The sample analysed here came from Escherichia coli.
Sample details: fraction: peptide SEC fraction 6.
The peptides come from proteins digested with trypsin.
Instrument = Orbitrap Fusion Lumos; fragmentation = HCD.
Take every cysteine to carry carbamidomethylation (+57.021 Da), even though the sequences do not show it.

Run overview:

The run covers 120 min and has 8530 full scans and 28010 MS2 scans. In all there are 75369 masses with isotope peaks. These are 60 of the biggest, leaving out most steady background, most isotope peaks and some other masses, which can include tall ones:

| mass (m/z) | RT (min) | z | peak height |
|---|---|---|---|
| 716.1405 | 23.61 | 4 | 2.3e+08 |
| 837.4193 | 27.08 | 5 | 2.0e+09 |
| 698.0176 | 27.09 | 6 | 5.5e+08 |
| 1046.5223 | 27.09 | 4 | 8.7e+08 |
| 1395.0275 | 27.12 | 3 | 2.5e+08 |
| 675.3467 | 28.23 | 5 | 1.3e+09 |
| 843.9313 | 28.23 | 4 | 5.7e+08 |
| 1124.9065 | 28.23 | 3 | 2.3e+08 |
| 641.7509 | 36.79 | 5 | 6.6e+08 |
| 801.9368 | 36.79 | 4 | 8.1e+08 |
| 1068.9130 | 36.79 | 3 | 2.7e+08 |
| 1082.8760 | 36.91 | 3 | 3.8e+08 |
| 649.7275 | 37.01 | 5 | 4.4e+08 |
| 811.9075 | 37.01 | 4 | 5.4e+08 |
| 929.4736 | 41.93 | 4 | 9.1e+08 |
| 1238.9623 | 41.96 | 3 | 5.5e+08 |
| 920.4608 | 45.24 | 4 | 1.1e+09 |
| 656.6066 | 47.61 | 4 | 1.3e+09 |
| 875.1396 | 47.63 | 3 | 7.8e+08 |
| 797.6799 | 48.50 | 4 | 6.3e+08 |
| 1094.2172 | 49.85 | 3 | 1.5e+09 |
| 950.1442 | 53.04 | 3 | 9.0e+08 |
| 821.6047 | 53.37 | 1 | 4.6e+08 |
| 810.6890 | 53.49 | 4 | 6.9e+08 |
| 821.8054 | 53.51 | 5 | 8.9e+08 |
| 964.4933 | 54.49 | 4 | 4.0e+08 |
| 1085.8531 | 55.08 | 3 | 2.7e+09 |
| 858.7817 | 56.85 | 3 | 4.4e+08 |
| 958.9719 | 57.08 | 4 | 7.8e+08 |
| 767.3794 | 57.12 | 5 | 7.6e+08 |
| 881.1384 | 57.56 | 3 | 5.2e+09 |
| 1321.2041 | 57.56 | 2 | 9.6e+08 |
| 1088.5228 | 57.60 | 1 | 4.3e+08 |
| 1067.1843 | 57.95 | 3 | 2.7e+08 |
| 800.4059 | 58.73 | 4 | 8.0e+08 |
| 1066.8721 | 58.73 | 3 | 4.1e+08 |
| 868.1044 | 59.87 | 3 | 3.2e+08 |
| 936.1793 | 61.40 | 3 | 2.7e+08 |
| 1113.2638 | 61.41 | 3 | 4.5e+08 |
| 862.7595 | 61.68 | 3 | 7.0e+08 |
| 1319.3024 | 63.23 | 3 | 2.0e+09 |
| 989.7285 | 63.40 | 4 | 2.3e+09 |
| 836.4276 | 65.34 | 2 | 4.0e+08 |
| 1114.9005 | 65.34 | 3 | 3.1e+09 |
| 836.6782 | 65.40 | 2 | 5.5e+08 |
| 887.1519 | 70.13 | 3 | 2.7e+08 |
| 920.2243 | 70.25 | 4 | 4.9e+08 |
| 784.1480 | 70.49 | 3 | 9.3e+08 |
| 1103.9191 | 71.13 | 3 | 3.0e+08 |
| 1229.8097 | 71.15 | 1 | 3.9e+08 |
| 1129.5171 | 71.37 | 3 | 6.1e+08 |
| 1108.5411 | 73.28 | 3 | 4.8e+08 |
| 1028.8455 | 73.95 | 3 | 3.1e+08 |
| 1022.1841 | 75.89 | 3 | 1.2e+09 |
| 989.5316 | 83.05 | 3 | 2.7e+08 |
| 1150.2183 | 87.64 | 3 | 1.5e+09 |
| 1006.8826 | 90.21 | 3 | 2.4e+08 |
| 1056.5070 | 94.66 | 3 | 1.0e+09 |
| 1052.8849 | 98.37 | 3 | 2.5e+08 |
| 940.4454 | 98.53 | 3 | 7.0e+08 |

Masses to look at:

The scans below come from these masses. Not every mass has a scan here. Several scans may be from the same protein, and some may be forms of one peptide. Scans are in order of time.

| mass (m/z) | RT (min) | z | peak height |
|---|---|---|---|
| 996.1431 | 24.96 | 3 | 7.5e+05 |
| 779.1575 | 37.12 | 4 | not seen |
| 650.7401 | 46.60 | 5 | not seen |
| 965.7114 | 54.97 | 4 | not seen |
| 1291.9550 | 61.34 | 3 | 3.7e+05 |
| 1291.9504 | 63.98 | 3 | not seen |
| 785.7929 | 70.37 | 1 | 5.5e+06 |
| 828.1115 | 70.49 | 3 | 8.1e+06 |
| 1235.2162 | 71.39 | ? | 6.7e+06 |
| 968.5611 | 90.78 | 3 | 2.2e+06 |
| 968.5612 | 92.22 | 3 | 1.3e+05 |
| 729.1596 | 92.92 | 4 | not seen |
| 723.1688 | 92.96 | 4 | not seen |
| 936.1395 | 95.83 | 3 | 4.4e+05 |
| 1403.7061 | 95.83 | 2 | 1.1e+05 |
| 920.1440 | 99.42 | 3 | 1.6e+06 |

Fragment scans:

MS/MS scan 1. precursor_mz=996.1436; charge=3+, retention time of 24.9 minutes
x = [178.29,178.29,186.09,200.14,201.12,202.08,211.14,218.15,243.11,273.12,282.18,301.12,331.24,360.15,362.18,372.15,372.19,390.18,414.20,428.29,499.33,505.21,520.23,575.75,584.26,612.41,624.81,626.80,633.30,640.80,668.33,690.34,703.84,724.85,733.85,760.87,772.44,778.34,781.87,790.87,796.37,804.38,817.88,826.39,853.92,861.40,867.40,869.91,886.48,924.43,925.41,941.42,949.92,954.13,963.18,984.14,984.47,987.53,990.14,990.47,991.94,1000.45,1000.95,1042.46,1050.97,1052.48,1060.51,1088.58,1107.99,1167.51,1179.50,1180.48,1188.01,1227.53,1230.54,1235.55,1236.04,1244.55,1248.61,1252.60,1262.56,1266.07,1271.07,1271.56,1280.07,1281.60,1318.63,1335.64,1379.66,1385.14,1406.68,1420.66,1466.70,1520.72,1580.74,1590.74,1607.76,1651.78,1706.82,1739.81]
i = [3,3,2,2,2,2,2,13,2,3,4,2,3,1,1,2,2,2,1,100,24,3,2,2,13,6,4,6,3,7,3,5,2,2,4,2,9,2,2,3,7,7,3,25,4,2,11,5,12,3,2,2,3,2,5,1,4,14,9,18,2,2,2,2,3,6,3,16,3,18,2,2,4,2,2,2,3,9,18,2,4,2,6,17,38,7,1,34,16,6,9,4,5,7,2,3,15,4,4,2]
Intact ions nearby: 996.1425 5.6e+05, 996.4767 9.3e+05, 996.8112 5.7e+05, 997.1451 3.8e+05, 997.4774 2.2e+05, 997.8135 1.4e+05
Assignments: y2 = 218.15 | y3 = 331.24 | y4 = 428.29 | y5 = 499.33 | y6 = 612.41 | y7 = 772.44 | y8 = 886.48 | y9 = 987.53 | y10 = 1088.58 | y11 = 1248.61 | y11^2+ = 624.81 | y12 = 1335.64 | y12^2+ = 668.33 | y13 = 1406.68 | y13^2+ = 703.84 | y14 = 1520.72 | y14^2+ = 760.87 | y15 = 1607.76 | y15^2+ = 804.38 | y16 = 1706.82 | y16^2+ = 853.92 | y20^2+ = 1060.51 | b3 = 243.11 | b4 = 390.18 | b5 = 505.21 | b6 = 633.30 | b7 = 796.37 | b8 = 867.40 | b9 = 924.43 | b10 = 1052.48 | b11 = 1167.51 | b11^2+ = 584.26 | b12^2+ = 640.80 | b13 = 1379.66 | b13^2+ = 690.34 | b14 = 1466.70 | b14^2+ = 733.85 | b15 = 1580.74 | b15^2+ = 790.87 | b16 = 1651.78 | b16^2+ = 826.39 | b17^2+ = 869.91 | b18^2+ = 949.92 | b19^2+ = 1000.45 | b20^2+ = 1050.97 | b21^2+ = 1107.99 | b22^2+ = 1188.01 | b23^2+ = 1244.55 | b24^2+ = 1280.07 | b26^2+ = 1385.14 | b27^2+ = 1420.66 | y2-18 = 200.14 | y2-17 = 201.12 | y15-17 = 1590.74 | b11-17^2+ = 575.75 | b14-18^2+ = 724.85 | b15-18^2+ = 781.87 | b16-17^2+ = 817.88 | b17-17^2+ = 861.40 | b18-17^2+ = 941.42 | b19-17^2+ = 991.94 | b20-17^2+ = 1042.46 | b22-17^2+ = 1179.50 | b23-18^2+ = 1235.55 | b23-17^2+ = 1236.04 | b24-18^2+ = 1271.07 | b24-17^2+ = 1271.56 | a4 = 362.18 | parent-18^3+ = 990.14 | parent-17^3+ = 990.47 | internal-AN = 186.09 | internal-SN = 202.08 | internal-PL = 211.14 | internal-SNA = 273.12 | internal-LAP = 282.18 | internal-GQD = 301.12 | internal-SNAS = 360.15 | internal-AGQD = 372.15 | internal-VSNA = 372.19 | internal-GQDI = 414.20 | b19^2+ iso1 = 1000.95
Ranking:
1) GANFDKYAGQDIVSNASCTTNCLAPLAK - 99%

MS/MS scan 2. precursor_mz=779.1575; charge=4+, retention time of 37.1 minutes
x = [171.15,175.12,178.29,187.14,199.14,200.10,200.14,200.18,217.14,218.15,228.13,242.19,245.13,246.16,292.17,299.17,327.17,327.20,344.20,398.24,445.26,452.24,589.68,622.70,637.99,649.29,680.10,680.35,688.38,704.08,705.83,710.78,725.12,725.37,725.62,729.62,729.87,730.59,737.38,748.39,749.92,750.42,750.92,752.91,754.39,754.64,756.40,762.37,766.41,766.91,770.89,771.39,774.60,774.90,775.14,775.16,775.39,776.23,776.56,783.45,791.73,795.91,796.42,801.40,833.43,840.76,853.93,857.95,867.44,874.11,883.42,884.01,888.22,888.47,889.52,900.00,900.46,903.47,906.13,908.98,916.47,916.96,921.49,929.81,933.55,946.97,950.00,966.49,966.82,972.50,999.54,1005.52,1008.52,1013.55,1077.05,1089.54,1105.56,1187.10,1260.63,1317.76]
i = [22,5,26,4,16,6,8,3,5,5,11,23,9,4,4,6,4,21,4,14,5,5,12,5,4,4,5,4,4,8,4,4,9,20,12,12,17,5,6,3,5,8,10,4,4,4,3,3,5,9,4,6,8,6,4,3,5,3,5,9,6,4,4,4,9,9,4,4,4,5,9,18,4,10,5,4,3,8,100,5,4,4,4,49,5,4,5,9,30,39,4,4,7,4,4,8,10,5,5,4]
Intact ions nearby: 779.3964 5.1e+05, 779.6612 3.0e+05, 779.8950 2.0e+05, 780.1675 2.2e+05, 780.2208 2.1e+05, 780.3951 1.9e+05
Assignments: y1 = 175.12 | y2 = 246.16 | y16^2+ = 908.98 | y18^2+ = 1008.52 | y19^2+ = 1077.05 | y20^2+ = 1105.56 | y20^3+ = 737.38 | y21^2+ = 1187.10 | y21^3+ = 791.73 | y22^2+ = 1260.63 | y22^3+ = 840.76 | y24^3+ = 906.13 | y25^3+ = 929.81 | y26^3+ = 972.50 | y26^4+ = 729.62 | y27^3+ = 1005.52 | y27^4+ = 754.39 | b2 = 199.14 | b3 = 327.20 | b4 = 398.24 | y16-17^2+ = 900.46 | a2 = 171.15 | parent-17^4+ = 774.90 | internal-VQA = 299.17 | internal-PVF = 344.20 | y26^4+ iso1 = 729.87 | y27^4+ iso1 = 754.64 | parent-17^4+ iso1 = 775.16
Ranking:
1) VVQAPVFYGHAQMVNFEALRPLAAEEAR - 90%

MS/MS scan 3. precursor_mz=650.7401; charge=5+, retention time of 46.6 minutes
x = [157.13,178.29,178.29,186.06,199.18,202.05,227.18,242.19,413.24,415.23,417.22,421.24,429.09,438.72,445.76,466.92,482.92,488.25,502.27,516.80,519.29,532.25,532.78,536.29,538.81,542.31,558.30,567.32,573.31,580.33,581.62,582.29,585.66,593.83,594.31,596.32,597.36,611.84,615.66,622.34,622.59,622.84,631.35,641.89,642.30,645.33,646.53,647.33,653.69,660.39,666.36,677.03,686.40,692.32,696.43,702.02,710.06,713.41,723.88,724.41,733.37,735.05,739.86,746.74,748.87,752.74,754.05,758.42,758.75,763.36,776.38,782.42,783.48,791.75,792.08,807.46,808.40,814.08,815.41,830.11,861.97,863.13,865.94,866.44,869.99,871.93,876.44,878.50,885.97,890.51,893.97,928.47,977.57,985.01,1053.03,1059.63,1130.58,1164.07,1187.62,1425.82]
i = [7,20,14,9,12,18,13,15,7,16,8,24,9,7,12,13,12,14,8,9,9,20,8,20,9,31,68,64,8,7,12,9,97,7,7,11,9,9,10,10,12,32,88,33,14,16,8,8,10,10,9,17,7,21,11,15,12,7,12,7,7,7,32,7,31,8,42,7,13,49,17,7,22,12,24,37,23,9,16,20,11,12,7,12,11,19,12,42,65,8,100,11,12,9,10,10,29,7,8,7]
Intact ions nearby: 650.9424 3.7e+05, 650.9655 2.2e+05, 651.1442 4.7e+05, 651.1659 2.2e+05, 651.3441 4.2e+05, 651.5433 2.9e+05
Assignments: none made
Ranking: unassigned

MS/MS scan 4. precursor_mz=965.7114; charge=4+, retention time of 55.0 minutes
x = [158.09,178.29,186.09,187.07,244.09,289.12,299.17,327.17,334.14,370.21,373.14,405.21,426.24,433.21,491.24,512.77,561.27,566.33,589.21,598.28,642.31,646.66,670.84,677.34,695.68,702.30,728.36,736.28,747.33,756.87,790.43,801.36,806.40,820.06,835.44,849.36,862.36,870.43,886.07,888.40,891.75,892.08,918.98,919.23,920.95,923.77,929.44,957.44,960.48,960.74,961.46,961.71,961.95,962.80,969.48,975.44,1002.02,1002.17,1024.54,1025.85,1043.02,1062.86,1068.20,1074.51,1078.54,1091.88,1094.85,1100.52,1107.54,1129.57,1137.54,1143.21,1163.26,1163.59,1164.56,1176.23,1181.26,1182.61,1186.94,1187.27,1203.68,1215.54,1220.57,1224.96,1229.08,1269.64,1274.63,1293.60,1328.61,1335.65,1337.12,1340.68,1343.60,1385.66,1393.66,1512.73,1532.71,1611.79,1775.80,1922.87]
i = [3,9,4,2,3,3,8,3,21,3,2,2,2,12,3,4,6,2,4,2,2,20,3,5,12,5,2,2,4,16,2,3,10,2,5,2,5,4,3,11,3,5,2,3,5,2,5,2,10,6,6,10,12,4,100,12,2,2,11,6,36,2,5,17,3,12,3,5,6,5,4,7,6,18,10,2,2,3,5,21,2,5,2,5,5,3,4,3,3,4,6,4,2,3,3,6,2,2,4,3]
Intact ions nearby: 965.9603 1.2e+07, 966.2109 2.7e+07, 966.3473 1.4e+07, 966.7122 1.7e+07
Assignments: y4 = 491.24 | y6 = 677.34 | y7 = 790.43 | y9 = 1024.54 | y9^2+ = 512.77 | y11 = 1182.61 | y12 = 1269.64 | y13 = 1340.68 | y13^2+ = 670.84 | y14^2+ = 728.36 | y15 = 1512.73 | y15^2+ = 756.87 | y16 = 1611.79 | y16^2+ = 806.40 | y17^2+ = 870.43 | y18^2+ = 920.95 | y19^2+ = 969.48 | y19^3+ = 646.66 | y20^2+ = 1043.02 | y20^3+ = 695.68 | y21^2+ = 1107.54 | y22^2+ = 1164.56 | y23^2+ = 1229.08 | y24^2+ = 1293.60 | y25^2+ = 1337.12 | y25^3+ = 891.75 | y26^2+ = 1393.66 | y26^3+ = 929.44 | y31^3+ = 1100.52 | y32^3+ = 1143.21 | y33^3+ = 1176.23 | b2 = 187.07 | b3 = 334.14 | b4 = 433.21 | b5 = 561.27 | b7 = 747.33 | b8 = 862.36 | b9 = 975.44 | b10 = 1074.51 | b12 = 1274.63 | b14 = 1532.71 | b16 = 1775.80 | b17 = 1922.87 | y1-17 = 158.09 | y19-18^2+ = 960.48 | y23-17^2+ = 1220.57 | y25-17^2+ = 1328.61 | b9-18 = 957.44 | b13-18 = 1385.66 | a4 = 405.21 | parent-17^4+ = 961.46 | internal-QG = 186.09 | internal-EN = 244.09 | internal-PTQ = 327.17 | internal-EEN = 373.14 | internal-PTQV = 426.24 | internal-PTQVGD = 598.28 | y25^3+ iso1 = 892.08 | parent-17^4+ iso1 = 961.71 | parent-17^4+ iso2 = 961.95
Ranking:
1) DAFVQGEDIVLSEENEFPTQVGDASGTPHLSVGCVR - 99%

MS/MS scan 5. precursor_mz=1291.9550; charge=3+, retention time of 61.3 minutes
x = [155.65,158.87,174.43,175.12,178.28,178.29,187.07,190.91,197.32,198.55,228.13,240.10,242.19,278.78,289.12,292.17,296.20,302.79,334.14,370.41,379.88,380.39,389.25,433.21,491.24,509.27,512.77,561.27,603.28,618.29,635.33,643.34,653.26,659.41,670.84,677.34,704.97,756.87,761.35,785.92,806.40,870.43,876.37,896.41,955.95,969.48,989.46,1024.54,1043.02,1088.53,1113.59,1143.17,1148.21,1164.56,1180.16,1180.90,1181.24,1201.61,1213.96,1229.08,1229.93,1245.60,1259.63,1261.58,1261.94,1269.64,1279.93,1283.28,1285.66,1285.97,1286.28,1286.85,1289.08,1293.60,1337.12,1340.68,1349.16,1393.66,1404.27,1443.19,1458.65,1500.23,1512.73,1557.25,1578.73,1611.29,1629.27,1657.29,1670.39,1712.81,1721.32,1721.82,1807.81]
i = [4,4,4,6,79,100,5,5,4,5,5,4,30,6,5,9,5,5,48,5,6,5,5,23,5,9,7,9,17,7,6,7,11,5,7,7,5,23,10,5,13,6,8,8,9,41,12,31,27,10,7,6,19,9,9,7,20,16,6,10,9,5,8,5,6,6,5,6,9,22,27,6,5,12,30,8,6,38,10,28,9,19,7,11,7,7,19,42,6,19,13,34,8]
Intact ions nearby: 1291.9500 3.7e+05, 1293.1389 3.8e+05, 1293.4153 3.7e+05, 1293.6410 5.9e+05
Compared with scan 4, the neutral mass is about 14.03 Da heavier. Recurring here: that scan's y17^2+, y19^2+, y20^2+, y22^2+, y23^2+, y24^2+, y25^2+ and y26^2+. Shifted by that mass, divided by the ion's charge: that scan's b7 to 761.35, b8 to 876.37, b9 to 989.46, b10 to 1088.53, y33^3+ to 1180.90.
Assignments: y1 = 175.12 | y4 = 491.24 | y6 = 677.34 | y9 = 1024.54 | y9^2+ = 512.77 | y12 = 1269.64 | y12^2+ = 635.33 | y13 = 1340.68 | y13^2+ = 670.84 | y15 = 1512.73 | y15^2+ = 756.87 | y16^2+ = 806.40 | y17^2+ = 870.43 | y19^2+ = 969.48 | y20^2+ = 1043.02 | y22^2+ = 1164.56 | y23^2+ = 1229.08 | y24^2+ = 1293.60 | y25^2+ = 1337.12 | y26^2+ = 1393.66 | y27^2+ = 1443.19 | y29^2+ = 1557.25 | y31^2+ = 1657.29 | y32^2+ = 1721.32 | y33^3+ = 1180.90 | y34^3+ = 1229.93 | b2 = 187.07 | b3 = 334.14 | b4 = 433.21 | b5 = 561.27 | b6 = 618.29 | b7 = 761.35 | b8 = 876.37 | b9 = 989.46 | b10 = 1088.53 | b11 = 1201.61 | y32-17^2+ = 1712.81 | parent-17^3+ = 1286.28 | internal-VQ = 228.13 | y33^3+ iso1 = 1181.24 | y32^2+ iso1 = 1721.82
Ranking:
1) DAFVQGE[Methyl]DIVLSEENEFPTQVGDASGTPHLSVGCVR - 90%

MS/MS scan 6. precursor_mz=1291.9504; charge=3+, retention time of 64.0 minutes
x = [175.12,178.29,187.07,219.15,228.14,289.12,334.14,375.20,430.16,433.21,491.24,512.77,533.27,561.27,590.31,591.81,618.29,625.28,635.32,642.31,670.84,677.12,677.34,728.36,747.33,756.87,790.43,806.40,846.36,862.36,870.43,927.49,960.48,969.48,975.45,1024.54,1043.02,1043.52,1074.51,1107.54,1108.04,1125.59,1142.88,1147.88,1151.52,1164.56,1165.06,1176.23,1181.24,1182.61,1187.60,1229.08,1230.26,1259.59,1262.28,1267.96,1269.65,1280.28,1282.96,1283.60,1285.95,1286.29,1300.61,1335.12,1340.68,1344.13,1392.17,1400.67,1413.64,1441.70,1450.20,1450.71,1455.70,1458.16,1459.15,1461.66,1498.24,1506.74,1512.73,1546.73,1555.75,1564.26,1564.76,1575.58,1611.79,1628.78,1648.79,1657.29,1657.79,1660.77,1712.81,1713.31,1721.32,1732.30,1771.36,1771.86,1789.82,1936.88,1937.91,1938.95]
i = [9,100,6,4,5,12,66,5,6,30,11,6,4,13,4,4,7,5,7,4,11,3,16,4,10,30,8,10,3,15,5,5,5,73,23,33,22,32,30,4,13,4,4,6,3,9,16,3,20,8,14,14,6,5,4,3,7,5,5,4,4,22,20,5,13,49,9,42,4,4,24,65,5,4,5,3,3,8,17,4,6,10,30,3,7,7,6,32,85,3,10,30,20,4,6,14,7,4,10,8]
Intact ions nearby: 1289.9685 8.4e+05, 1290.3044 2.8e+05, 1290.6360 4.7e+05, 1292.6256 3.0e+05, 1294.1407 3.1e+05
Same precursor as scan 5, but 3 min later. A modification may sit on another residue here, which would move the fragments between the two sites. Recurring here: that scan's y16^2+, y17^2+, y19^2+, y20^2+, y22^2+, y23^2+, y31^2+ and y32^2+.
Assignments: y1 = 175.12 | y4 = 491.24 | y5 = 590.31 | y6 = 677.34 | y7 = 790.43 | y8 = 927.49 | y9 = 1024.54 | y9^2+ = 512.77 | y10 = 1125.59 | y11 = 1182.61 | y11^2+ = 591.81 | y12 = 1269.65 | y12^2+ = 635.32 | y13 = 1340.68 | y13^2+ = 670.84 | y14 = 1455.70 | y14^2+ = 728.36 | y15 = 1512.73 | y15^2+ = 756.87 | y16 = 1611.79 | y16^2+ = 806.40 | y17^2+ = 870.43 | y19^2+ = 969.48 | y20^2+ = 1043.02 | y21^2+ = 1107.54 | y22^2+ = 1164.56 | y23^2+ = 1229.08 | y24^2+ = 1300.61 | y25^2+ = 1344.13 | y26^2+ = 1400.67 | y27^2+ = 1450.20 | y28^2+ = 1506.74 | y29^2+ = 1564.26 | y30^2+ = 1628.78 | y31^2+ = 1657.29 | y32^2+ = 1721.32 | b2 = 187.07 | b3 = 334.14 | b4 = 433.21 | b5 = 561.27 | b6 = 618.29 | b7 = 747.33 | b8 = 862.36 | b9 = 975.45 | b10 = 1074.51 | b11 = 1187.60 | b14 = 1546.73 | b15 = 1660.77 | b16 = 1789.82 | b17 = 1936.88 | y19-18^2+ = 960.48 | y25-18^2+ = 1335.12 | y26-17^2+ = 1392.17 | y27-17^2+ = 1441.70 | y28-17^2+ = 1498.24 | y29-17^2+ = 1555.75 | y31-17^2+ = 1648.79 | y32-17^2+ = 1712.81 | a5 = 533.27 | parent-18^3+ = 1285.95 | parent-17^3+ = 1286.29 | internal-VQ = 228.14 | internal-FVQ = 375.20 | internal-QGED = 430.16 | y20^2+ iso1 = 1043.52 | y22^2+ iso1 = 1165.06 | y27^2+ iso1 = 1450.71 | y29^2+ iso1 = 1564.76 | y31^2+ iso1 = 1657.79 | y32-17^2+ iso1 = 1713.31
Ranking:
1) DAFVQGEDIVLSE[Methyl]ENEFPTQVGDASGTPHLSVGCVR - 85%
2) DAFVQGEDIVLSEE[Methyl]NEFPTQVGDASGTPHLSVGCVR - 5%
Positional isomers that this scan does not fully resolve.

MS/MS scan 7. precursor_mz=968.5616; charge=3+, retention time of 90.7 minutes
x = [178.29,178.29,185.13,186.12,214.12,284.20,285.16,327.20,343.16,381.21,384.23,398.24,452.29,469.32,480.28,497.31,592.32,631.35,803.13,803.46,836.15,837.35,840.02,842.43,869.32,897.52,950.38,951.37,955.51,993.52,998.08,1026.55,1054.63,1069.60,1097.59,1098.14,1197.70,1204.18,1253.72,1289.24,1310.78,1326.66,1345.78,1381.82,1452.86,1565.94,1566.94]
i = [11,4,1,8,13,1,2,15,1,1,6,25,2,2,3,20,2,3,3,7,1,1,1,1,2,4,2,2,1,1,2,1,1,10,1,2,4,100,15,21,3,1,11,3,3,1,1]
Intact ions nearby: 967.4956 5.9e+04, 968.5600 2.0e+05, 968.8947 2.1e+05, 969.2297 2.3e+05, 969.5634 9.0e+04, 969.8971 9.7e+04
Assignments: y6 = 631.35 | y10 = 1069.60 | y11 = 1197.70 | y12 = 1310.78 | y13 = 1381.82 | y14 = 1452.86 | y15 = 1565.94 | y16^2+ = 840.02 | y19^2+ = 998.08 | y20^2+ = 1054.63 | y21^2+ = 1098.14 | y23^2+ = 1204.18 | y24^2+ = 1253.72 | y25^2+ = 1289.24 | y26^2+ = 1345.78 | y26^3+ = 897.52 | b2 = 214.12 | b3 = 327.20 | b4 = 398.24 | b5 = 497.31 | b11 = 1097.59 | b4-17 = 381.21 | b5-17 = 480.28 | a2 = 186.12 | a5 = 469.32 | internal-IA = 185.13 | internal-VIA = 284.20 | y15 iso1 = 1566.94
Ranking:
1) NVIAVPDSLTSQLLAALKPLIDQGGLSR[Methyl] - 65%
2) NVIAVPDSLTSQLLAALKPLID[Methyl]QGGLSR - 20%
Positional isomers that this scan does not fully resolve.

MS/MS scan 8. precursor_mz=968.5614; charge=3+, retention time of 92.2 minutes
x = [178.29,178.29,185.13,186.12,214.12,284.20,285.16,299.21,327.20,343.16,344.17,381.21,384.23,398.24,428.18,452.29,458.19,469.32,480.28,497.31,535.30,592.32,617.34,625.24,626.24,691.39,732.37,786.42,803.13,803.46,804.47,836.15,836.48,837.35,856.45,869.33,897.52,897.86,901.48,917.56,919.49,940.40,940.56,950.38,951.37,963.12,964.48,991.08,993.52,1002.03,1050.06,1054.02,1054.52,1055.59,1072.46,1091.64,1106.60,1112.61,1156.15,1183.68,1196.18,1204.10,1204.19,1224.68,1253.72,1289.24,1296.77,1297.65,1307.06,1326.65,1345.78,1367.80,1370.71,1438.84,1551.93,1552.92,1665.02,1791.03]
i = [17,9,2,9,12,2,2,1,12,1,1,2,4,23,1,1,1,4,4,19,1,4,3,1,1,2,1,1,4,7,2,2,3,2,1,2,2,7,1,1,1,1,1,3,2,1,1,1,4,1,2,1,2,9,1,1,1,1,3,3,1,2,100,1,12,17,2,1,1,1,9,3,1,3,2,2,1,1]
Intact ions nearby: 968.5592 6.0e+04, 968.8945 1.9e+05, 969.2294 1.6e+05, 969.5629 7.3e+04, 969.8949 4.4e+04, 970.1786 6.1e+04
Assignments: none made
Ranking: not identified

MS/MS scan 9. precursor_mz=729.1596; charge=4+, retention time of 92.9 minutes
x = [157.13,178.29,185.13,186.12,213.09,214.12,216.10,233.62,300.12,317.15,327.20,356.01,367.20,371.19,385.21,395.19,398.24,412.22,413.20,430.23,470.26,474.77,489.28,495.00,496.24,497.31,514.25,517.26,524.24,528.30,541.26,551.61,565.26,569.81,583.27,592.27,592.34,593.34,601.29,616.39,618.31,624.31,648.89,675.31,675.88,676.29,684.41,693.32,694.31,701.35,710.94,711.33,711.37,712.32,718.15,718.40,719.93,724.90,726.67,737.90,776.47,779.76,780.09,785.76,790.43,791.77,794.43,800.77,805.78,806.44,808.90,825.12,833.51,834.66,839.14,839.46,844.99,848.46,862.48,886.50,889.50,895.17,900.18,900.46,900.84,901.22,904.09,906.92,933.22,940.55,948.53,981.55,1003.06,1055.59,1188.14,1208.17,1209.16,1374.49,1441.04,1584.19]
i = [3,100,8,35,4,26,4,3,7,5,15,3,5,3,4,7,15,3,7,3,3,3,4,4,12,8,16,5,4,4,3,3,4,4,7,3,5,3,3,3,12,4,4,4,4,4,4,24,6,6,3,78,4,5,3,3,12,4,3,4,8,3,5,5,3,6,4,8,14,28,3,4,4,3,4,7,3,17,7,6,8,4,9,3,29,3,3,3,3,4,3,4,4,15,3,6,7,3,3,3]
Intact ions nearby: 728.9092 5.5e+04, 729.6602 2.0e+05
Assignments: y5 = 489.28 | y10 = 1055.59 | y10^2+ = 528.30 | y11^2+ = 592.34 | y12^2+ = 648.89 | y13^2+ = 684.41 | y14^2+ = 719.93 | y15^2+ = 776.47 | y18^2+ = 940.55 | y23^2+ = 1209.16 | y23^3+ = 806.44 | y24^3+ = 839.46 | y26^3+ = 900.84 | y26^4+ = 675.88 | b2 = 214.12 | b3 = 327.20 | b4 = 398.24 | b5 = 497.31 | a2 = 186.12 | parent-17^4+ = 724.90 | internal-TSQ = 317.15 | internal-LTSQ = 430.23 | internal-LIDQ = 470.26
Ranking:
1) NVIAVPDSLTSQLLAALKPLIDQGGLSR with an aluminium ion in place of three protons (+23.958 Da) (unlocalised) - 40%

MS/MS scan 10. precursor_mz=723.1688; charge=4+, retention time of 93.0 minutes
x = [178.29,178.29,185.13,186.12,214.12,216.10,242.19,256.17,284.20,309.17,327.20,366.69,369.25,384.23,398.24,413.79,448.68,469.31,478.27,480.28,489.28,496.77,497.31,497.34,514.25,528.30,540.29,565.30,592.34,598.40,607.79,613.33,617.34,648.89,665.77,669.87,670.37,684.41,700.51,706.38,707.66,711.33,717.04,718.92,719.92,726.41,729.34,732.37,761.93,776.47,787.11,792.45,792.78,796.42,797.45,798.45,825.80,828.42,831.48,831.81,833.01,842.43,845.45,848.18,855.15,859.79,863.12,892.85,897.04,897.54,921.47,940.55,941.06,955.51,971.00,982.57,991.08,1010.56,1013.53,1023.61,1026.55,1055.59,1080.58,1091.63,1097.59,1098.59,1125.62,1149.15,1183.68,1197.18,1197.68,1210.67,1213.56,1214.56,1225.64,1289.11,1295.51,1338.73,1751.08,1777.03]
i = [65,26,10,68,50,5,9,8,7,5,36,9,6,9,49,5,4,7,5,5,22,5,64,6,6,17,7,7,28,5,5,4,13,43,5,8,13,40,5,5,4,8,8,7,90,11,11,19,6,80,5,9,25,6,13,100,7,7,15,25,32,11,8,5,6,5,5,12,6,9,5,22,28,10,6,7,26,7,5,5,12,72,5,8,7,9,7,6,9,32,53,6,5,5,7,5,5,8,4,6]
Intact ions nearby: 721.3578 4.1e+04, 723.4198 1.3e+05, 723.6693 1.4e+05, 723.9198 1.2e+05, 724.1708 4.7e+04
Assignments: y5 = 489.28 | y6 = 617.34 | y6^2+ = 309.17 | y7 = 732.37 | y7^2+ = 366.69 | y8 = 845.45 | y10 = 1055.59 | y10^2+ = 528.30 | y11 = 1183.68 | y11^2+ = 592.34 | y12^2+ = 648.89 | y13^2+ = 684.41 | y14^2+ = 719.92 | y14^3+ = 480.28 | y15^2+ = 776.47 | y16^2+ = 833.01 | y17^2+ = 897.04 | y18^2+ = 940.55 | y19^2+ = 991.08 | y23^2+ = 1197.18 | y23^3+ = 798.45 | y24^3+ = 831.48 | y25^3+ = 855.15 | y26^3+ = 892.85 | b2 = 214.12 | b3 = 327.20 | b4 = 398.24 | b5 = 497.31 | b8 = 796.42 | b10 = 1010.56 | b11 = 1097.59 | b12 = 1225.64 | b13 = 1338.73 | y8-17 = 828.42 | y19-17^2+ = 982.57 | a2 = 186.12 | a5 = 469.31 | parent-17^4+ = 718.92 | internal-IA = 185.13 | internal-SQ = 216.10 | internal-LK = 242.19 | internal-LAA = 256.17 | internal-VIA = 284.20 | internal-LLAA = 369.25 | internal-PDSLT = 514.25 | y24^3+ iso1 = 831.81 | y17^2+ iso1 = 897.54 | y18^2+ iso1 = 941.06 | b11 iso1 = 1098.59 | y23^2+ iso1 = 1197.68
Ranking:
1) NVIAVPDSLTSQLLAALKPLIDQGGLSR - 99%

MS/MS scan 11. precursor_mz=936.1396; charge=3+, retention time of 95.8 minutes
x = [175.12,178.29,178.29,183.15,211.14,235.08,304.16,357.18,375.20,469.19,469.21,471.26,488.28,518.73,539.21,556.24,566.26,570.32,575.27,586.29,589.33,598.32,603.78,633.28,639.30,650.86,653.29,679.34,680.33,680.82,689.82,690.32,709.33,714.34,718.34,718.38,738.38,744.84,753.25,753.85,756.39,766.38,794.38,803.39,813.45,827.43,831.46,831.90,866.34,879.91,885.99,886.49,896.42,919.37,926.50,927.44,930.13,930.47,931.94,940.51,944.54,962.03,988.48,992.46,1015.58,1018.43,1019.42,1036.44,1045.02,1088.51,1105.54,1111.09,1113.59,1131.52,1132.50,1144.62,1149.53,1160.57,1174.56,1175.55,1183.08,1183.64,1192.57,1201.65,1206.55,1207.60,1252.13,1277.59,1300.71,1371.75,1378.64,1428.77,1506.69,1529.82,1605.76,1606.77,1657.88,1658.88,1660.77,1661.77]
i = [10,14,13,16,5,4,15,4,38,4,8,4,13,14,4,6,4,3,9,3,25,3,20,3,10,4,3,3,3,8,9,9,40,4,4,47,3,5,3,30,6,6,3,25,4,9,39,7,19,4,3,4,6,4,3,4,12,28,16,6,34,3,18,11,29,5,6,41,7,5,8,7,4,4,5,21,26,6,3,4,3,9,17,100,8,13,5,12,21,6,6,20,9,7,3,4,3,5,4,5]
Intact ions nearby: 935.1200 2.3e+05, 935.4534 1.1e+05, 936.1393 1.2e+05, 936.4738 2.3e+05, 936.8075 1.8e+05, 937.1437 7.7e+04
Assignments: y1 = 175.12 | y2 = 304.16 | y3 = 375.20 | y4 = 488.28 | y5 = 589.33 | y6 = 718.38 | y7 = 831.46 | y8 = 944.54 | y9 = 1015.58 | y10 = 1144.62 | y11 = 1201.65 | y12 = 1300.71 | y12^2+ = 650.86 | y13 = 1371.75 | y14 = 1428.77 | y15 = 1529.82 | y17 = 1657.88 | y18^2+ = 885.99 | b2 = 235.08 | b6 = 753.25 | b7 = 866.34 | b9 = 1036.44 | b10 = 1149.53 | b11 = 1206.55 | b12 = 1277.59 | b13 = 1378.64 | b15 = 1506.69 | b16 = 1605.76 | y4-17 = 471.26 | y7-18 = 813.45 | y11-18 = 1183.64 | y20-18^2+ = 962.03 | b9-18 = 1018.43 | b9-17 = 1019.42 | b10-18 = 1131.52 | b10-17 = 1132.50 | parent-18^3+ = 930.13 | parent-17^3+ = 930.47 | internal-AVGE = 357.18 | y18^2+ iso1 = 886.49 | b16 iso1 = 1606.77 | y17 iso1 = 1658.88
Ranking:
1) M[Oxidation]SEGW[Dioxidation]NIAVLGATGAVGEALLETLAER - 85%

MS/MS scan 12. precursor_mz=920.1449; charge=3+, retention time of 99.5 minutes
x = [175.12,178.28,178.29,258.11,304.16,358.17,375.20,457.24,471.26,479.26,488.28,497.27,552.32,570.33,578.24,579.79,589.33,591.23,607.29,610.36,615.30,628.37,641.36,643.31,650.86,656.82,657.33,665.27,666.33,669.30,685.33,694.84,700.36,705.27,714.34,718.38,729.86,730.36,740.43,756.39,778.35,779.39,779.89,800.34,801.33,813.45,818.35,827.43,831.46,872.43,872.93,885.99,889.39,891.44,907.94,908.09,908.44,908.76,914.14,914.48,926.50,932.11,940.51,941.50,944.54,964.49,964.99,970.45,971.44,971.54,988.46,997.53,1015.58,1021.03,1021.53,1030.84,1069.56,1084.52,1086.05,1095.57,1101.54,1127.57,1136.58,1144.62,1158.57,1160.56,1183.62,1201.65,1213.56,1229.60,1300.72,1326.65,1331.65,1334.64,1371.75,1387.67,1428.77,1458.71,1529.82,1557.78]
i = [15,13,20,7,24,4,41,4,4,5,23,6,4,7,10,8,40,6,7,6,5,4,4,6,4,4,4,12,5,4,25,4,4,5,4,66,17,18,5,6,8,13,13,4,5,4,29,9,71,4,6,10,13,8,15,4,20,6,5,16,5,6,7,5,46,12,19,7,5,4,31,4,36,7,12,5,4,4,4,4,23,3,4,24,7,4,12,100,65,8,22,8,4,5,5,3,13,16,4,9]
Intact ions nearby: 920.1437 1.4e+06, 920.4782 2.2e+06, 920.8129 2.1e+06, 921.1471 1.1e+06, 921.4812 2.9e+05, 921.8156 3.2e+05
Against scan 11, this peptide measures about 47.98 Da lighter. The peaks in common include scan 11's y10, y11, y12, y12^2+, y13, y14, y15 and y18^2+. Moved by the same mass: scan 11's b6 to 705.27, b7 to 818.35, b9 to 988.46, b10 to 1101.54, b11 to 1158.57.
Assignments: y1 = 175.12 | y2 = 304.16 | y3 = 375.20 | y4 = 488.28 | y5 = 589.33 | y6 = 718.38 | y7 = 831.46 | y8 = 944.54 | y9 = 1015.58 | y10 = 1144.62 | y11 = 1201.65 | y12 = 1300.72 | y12^2+ = 650.86 | y13 = 1371.75 | y14 = 1428.77 | y15 = 1529.82 | y18^2+ = 885.99 | b5 = 591.23 | b6 = 705.27 | b7 = 818.35 | b8 = 889.39 | b9 = 988.46 | b10 = 1101.54 | b11 = 1158.57 | b12 = 1229.60 | b14 = 1387.67 | b15 = 1458.71 | b16 = 1557.78 | y3-17 = 358.17 | y4-17 = 471.26 | y6-18 = 700.36 | y7-18 = 813.45 | b7-18 = 800.34 | b7-17 = 801.33 | b9-18 = 970.45 | b9-17 = 971.44 | b10-17 = 1084.52 | parent-18^3+ = 914.14 | parent-17^3+ = 914.48 | internal-GEA = 258.11
Ranking:
1) MSEGWNIAVLGATGAVGEALLETLAER - 99%

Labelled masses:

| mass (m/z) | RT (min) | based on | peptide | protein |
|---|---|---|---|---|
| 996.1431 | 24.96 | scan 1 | GANFDKYAGQDIVSNASCTTNCLAPLAK | gapA |
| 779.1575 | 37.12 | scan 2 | VVQAPVFYGHAQMVNFEALRPLAAEEAR | usg |
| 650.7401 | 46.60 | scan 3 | unknown | - |
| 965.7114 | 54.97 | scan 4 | DAFVQGEDIVLSEENEFPTQVGDASGTPHLSVGCVR | usg |
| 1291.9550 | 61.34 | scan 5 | DAFVQGE[Methyl]DIVLSEENEFPTQVGDASGTPHLSVGCVR | usg |
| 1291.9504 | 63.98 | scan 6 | DAFVQGEDIVLSE[Methyl]ENEFPTQVGDASGTPHLSVGCVR (site uncertain) | usg |
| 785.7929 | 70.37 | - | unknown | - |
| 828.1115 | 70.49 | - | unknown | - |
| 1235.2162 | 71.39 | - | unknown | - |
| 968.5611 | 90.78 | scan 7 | NVIAVPDSLTSQLLAALKPLIDQGGLSR[Methyl] (site uncertain) | usg |
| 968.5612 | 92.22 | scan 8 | unknown | - |
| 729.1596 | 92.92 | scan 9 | NVIAVPDSLTSQLLAALKPLIDQGGLSR, carrying an aluminium ion in place of three protons (+23.958 Da) at an undetermined site (only a guess) | usg, if the peptide is right |
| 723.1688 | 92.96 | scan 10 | NVIAVPDSLTSQLLAALKPLIDQGGLSR | usg |
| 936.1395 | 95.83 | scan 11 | M[Oxidation]SEGW[Dioxidation]NIAVLGATGAVGEALLETLAER | usg |
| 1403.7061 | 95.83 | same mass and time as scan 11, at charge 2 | M[Oxidation]SEGW[Dioxidation]NIAVLGATGAVGEALLETLAER | usg |
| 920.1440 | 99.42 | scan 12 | MSEGWNIAVLGATGAVGEALLETLAER | usg |

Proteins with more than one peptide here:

- Scans 2, 4, 5, 6, 7, 10, 11 and 12: 4 peptides of USG-1 protein (usg, P08390). These scans cover residues 1-27, 125-152 and 235-298 of its 337 residues. Scan 9 may belong here too.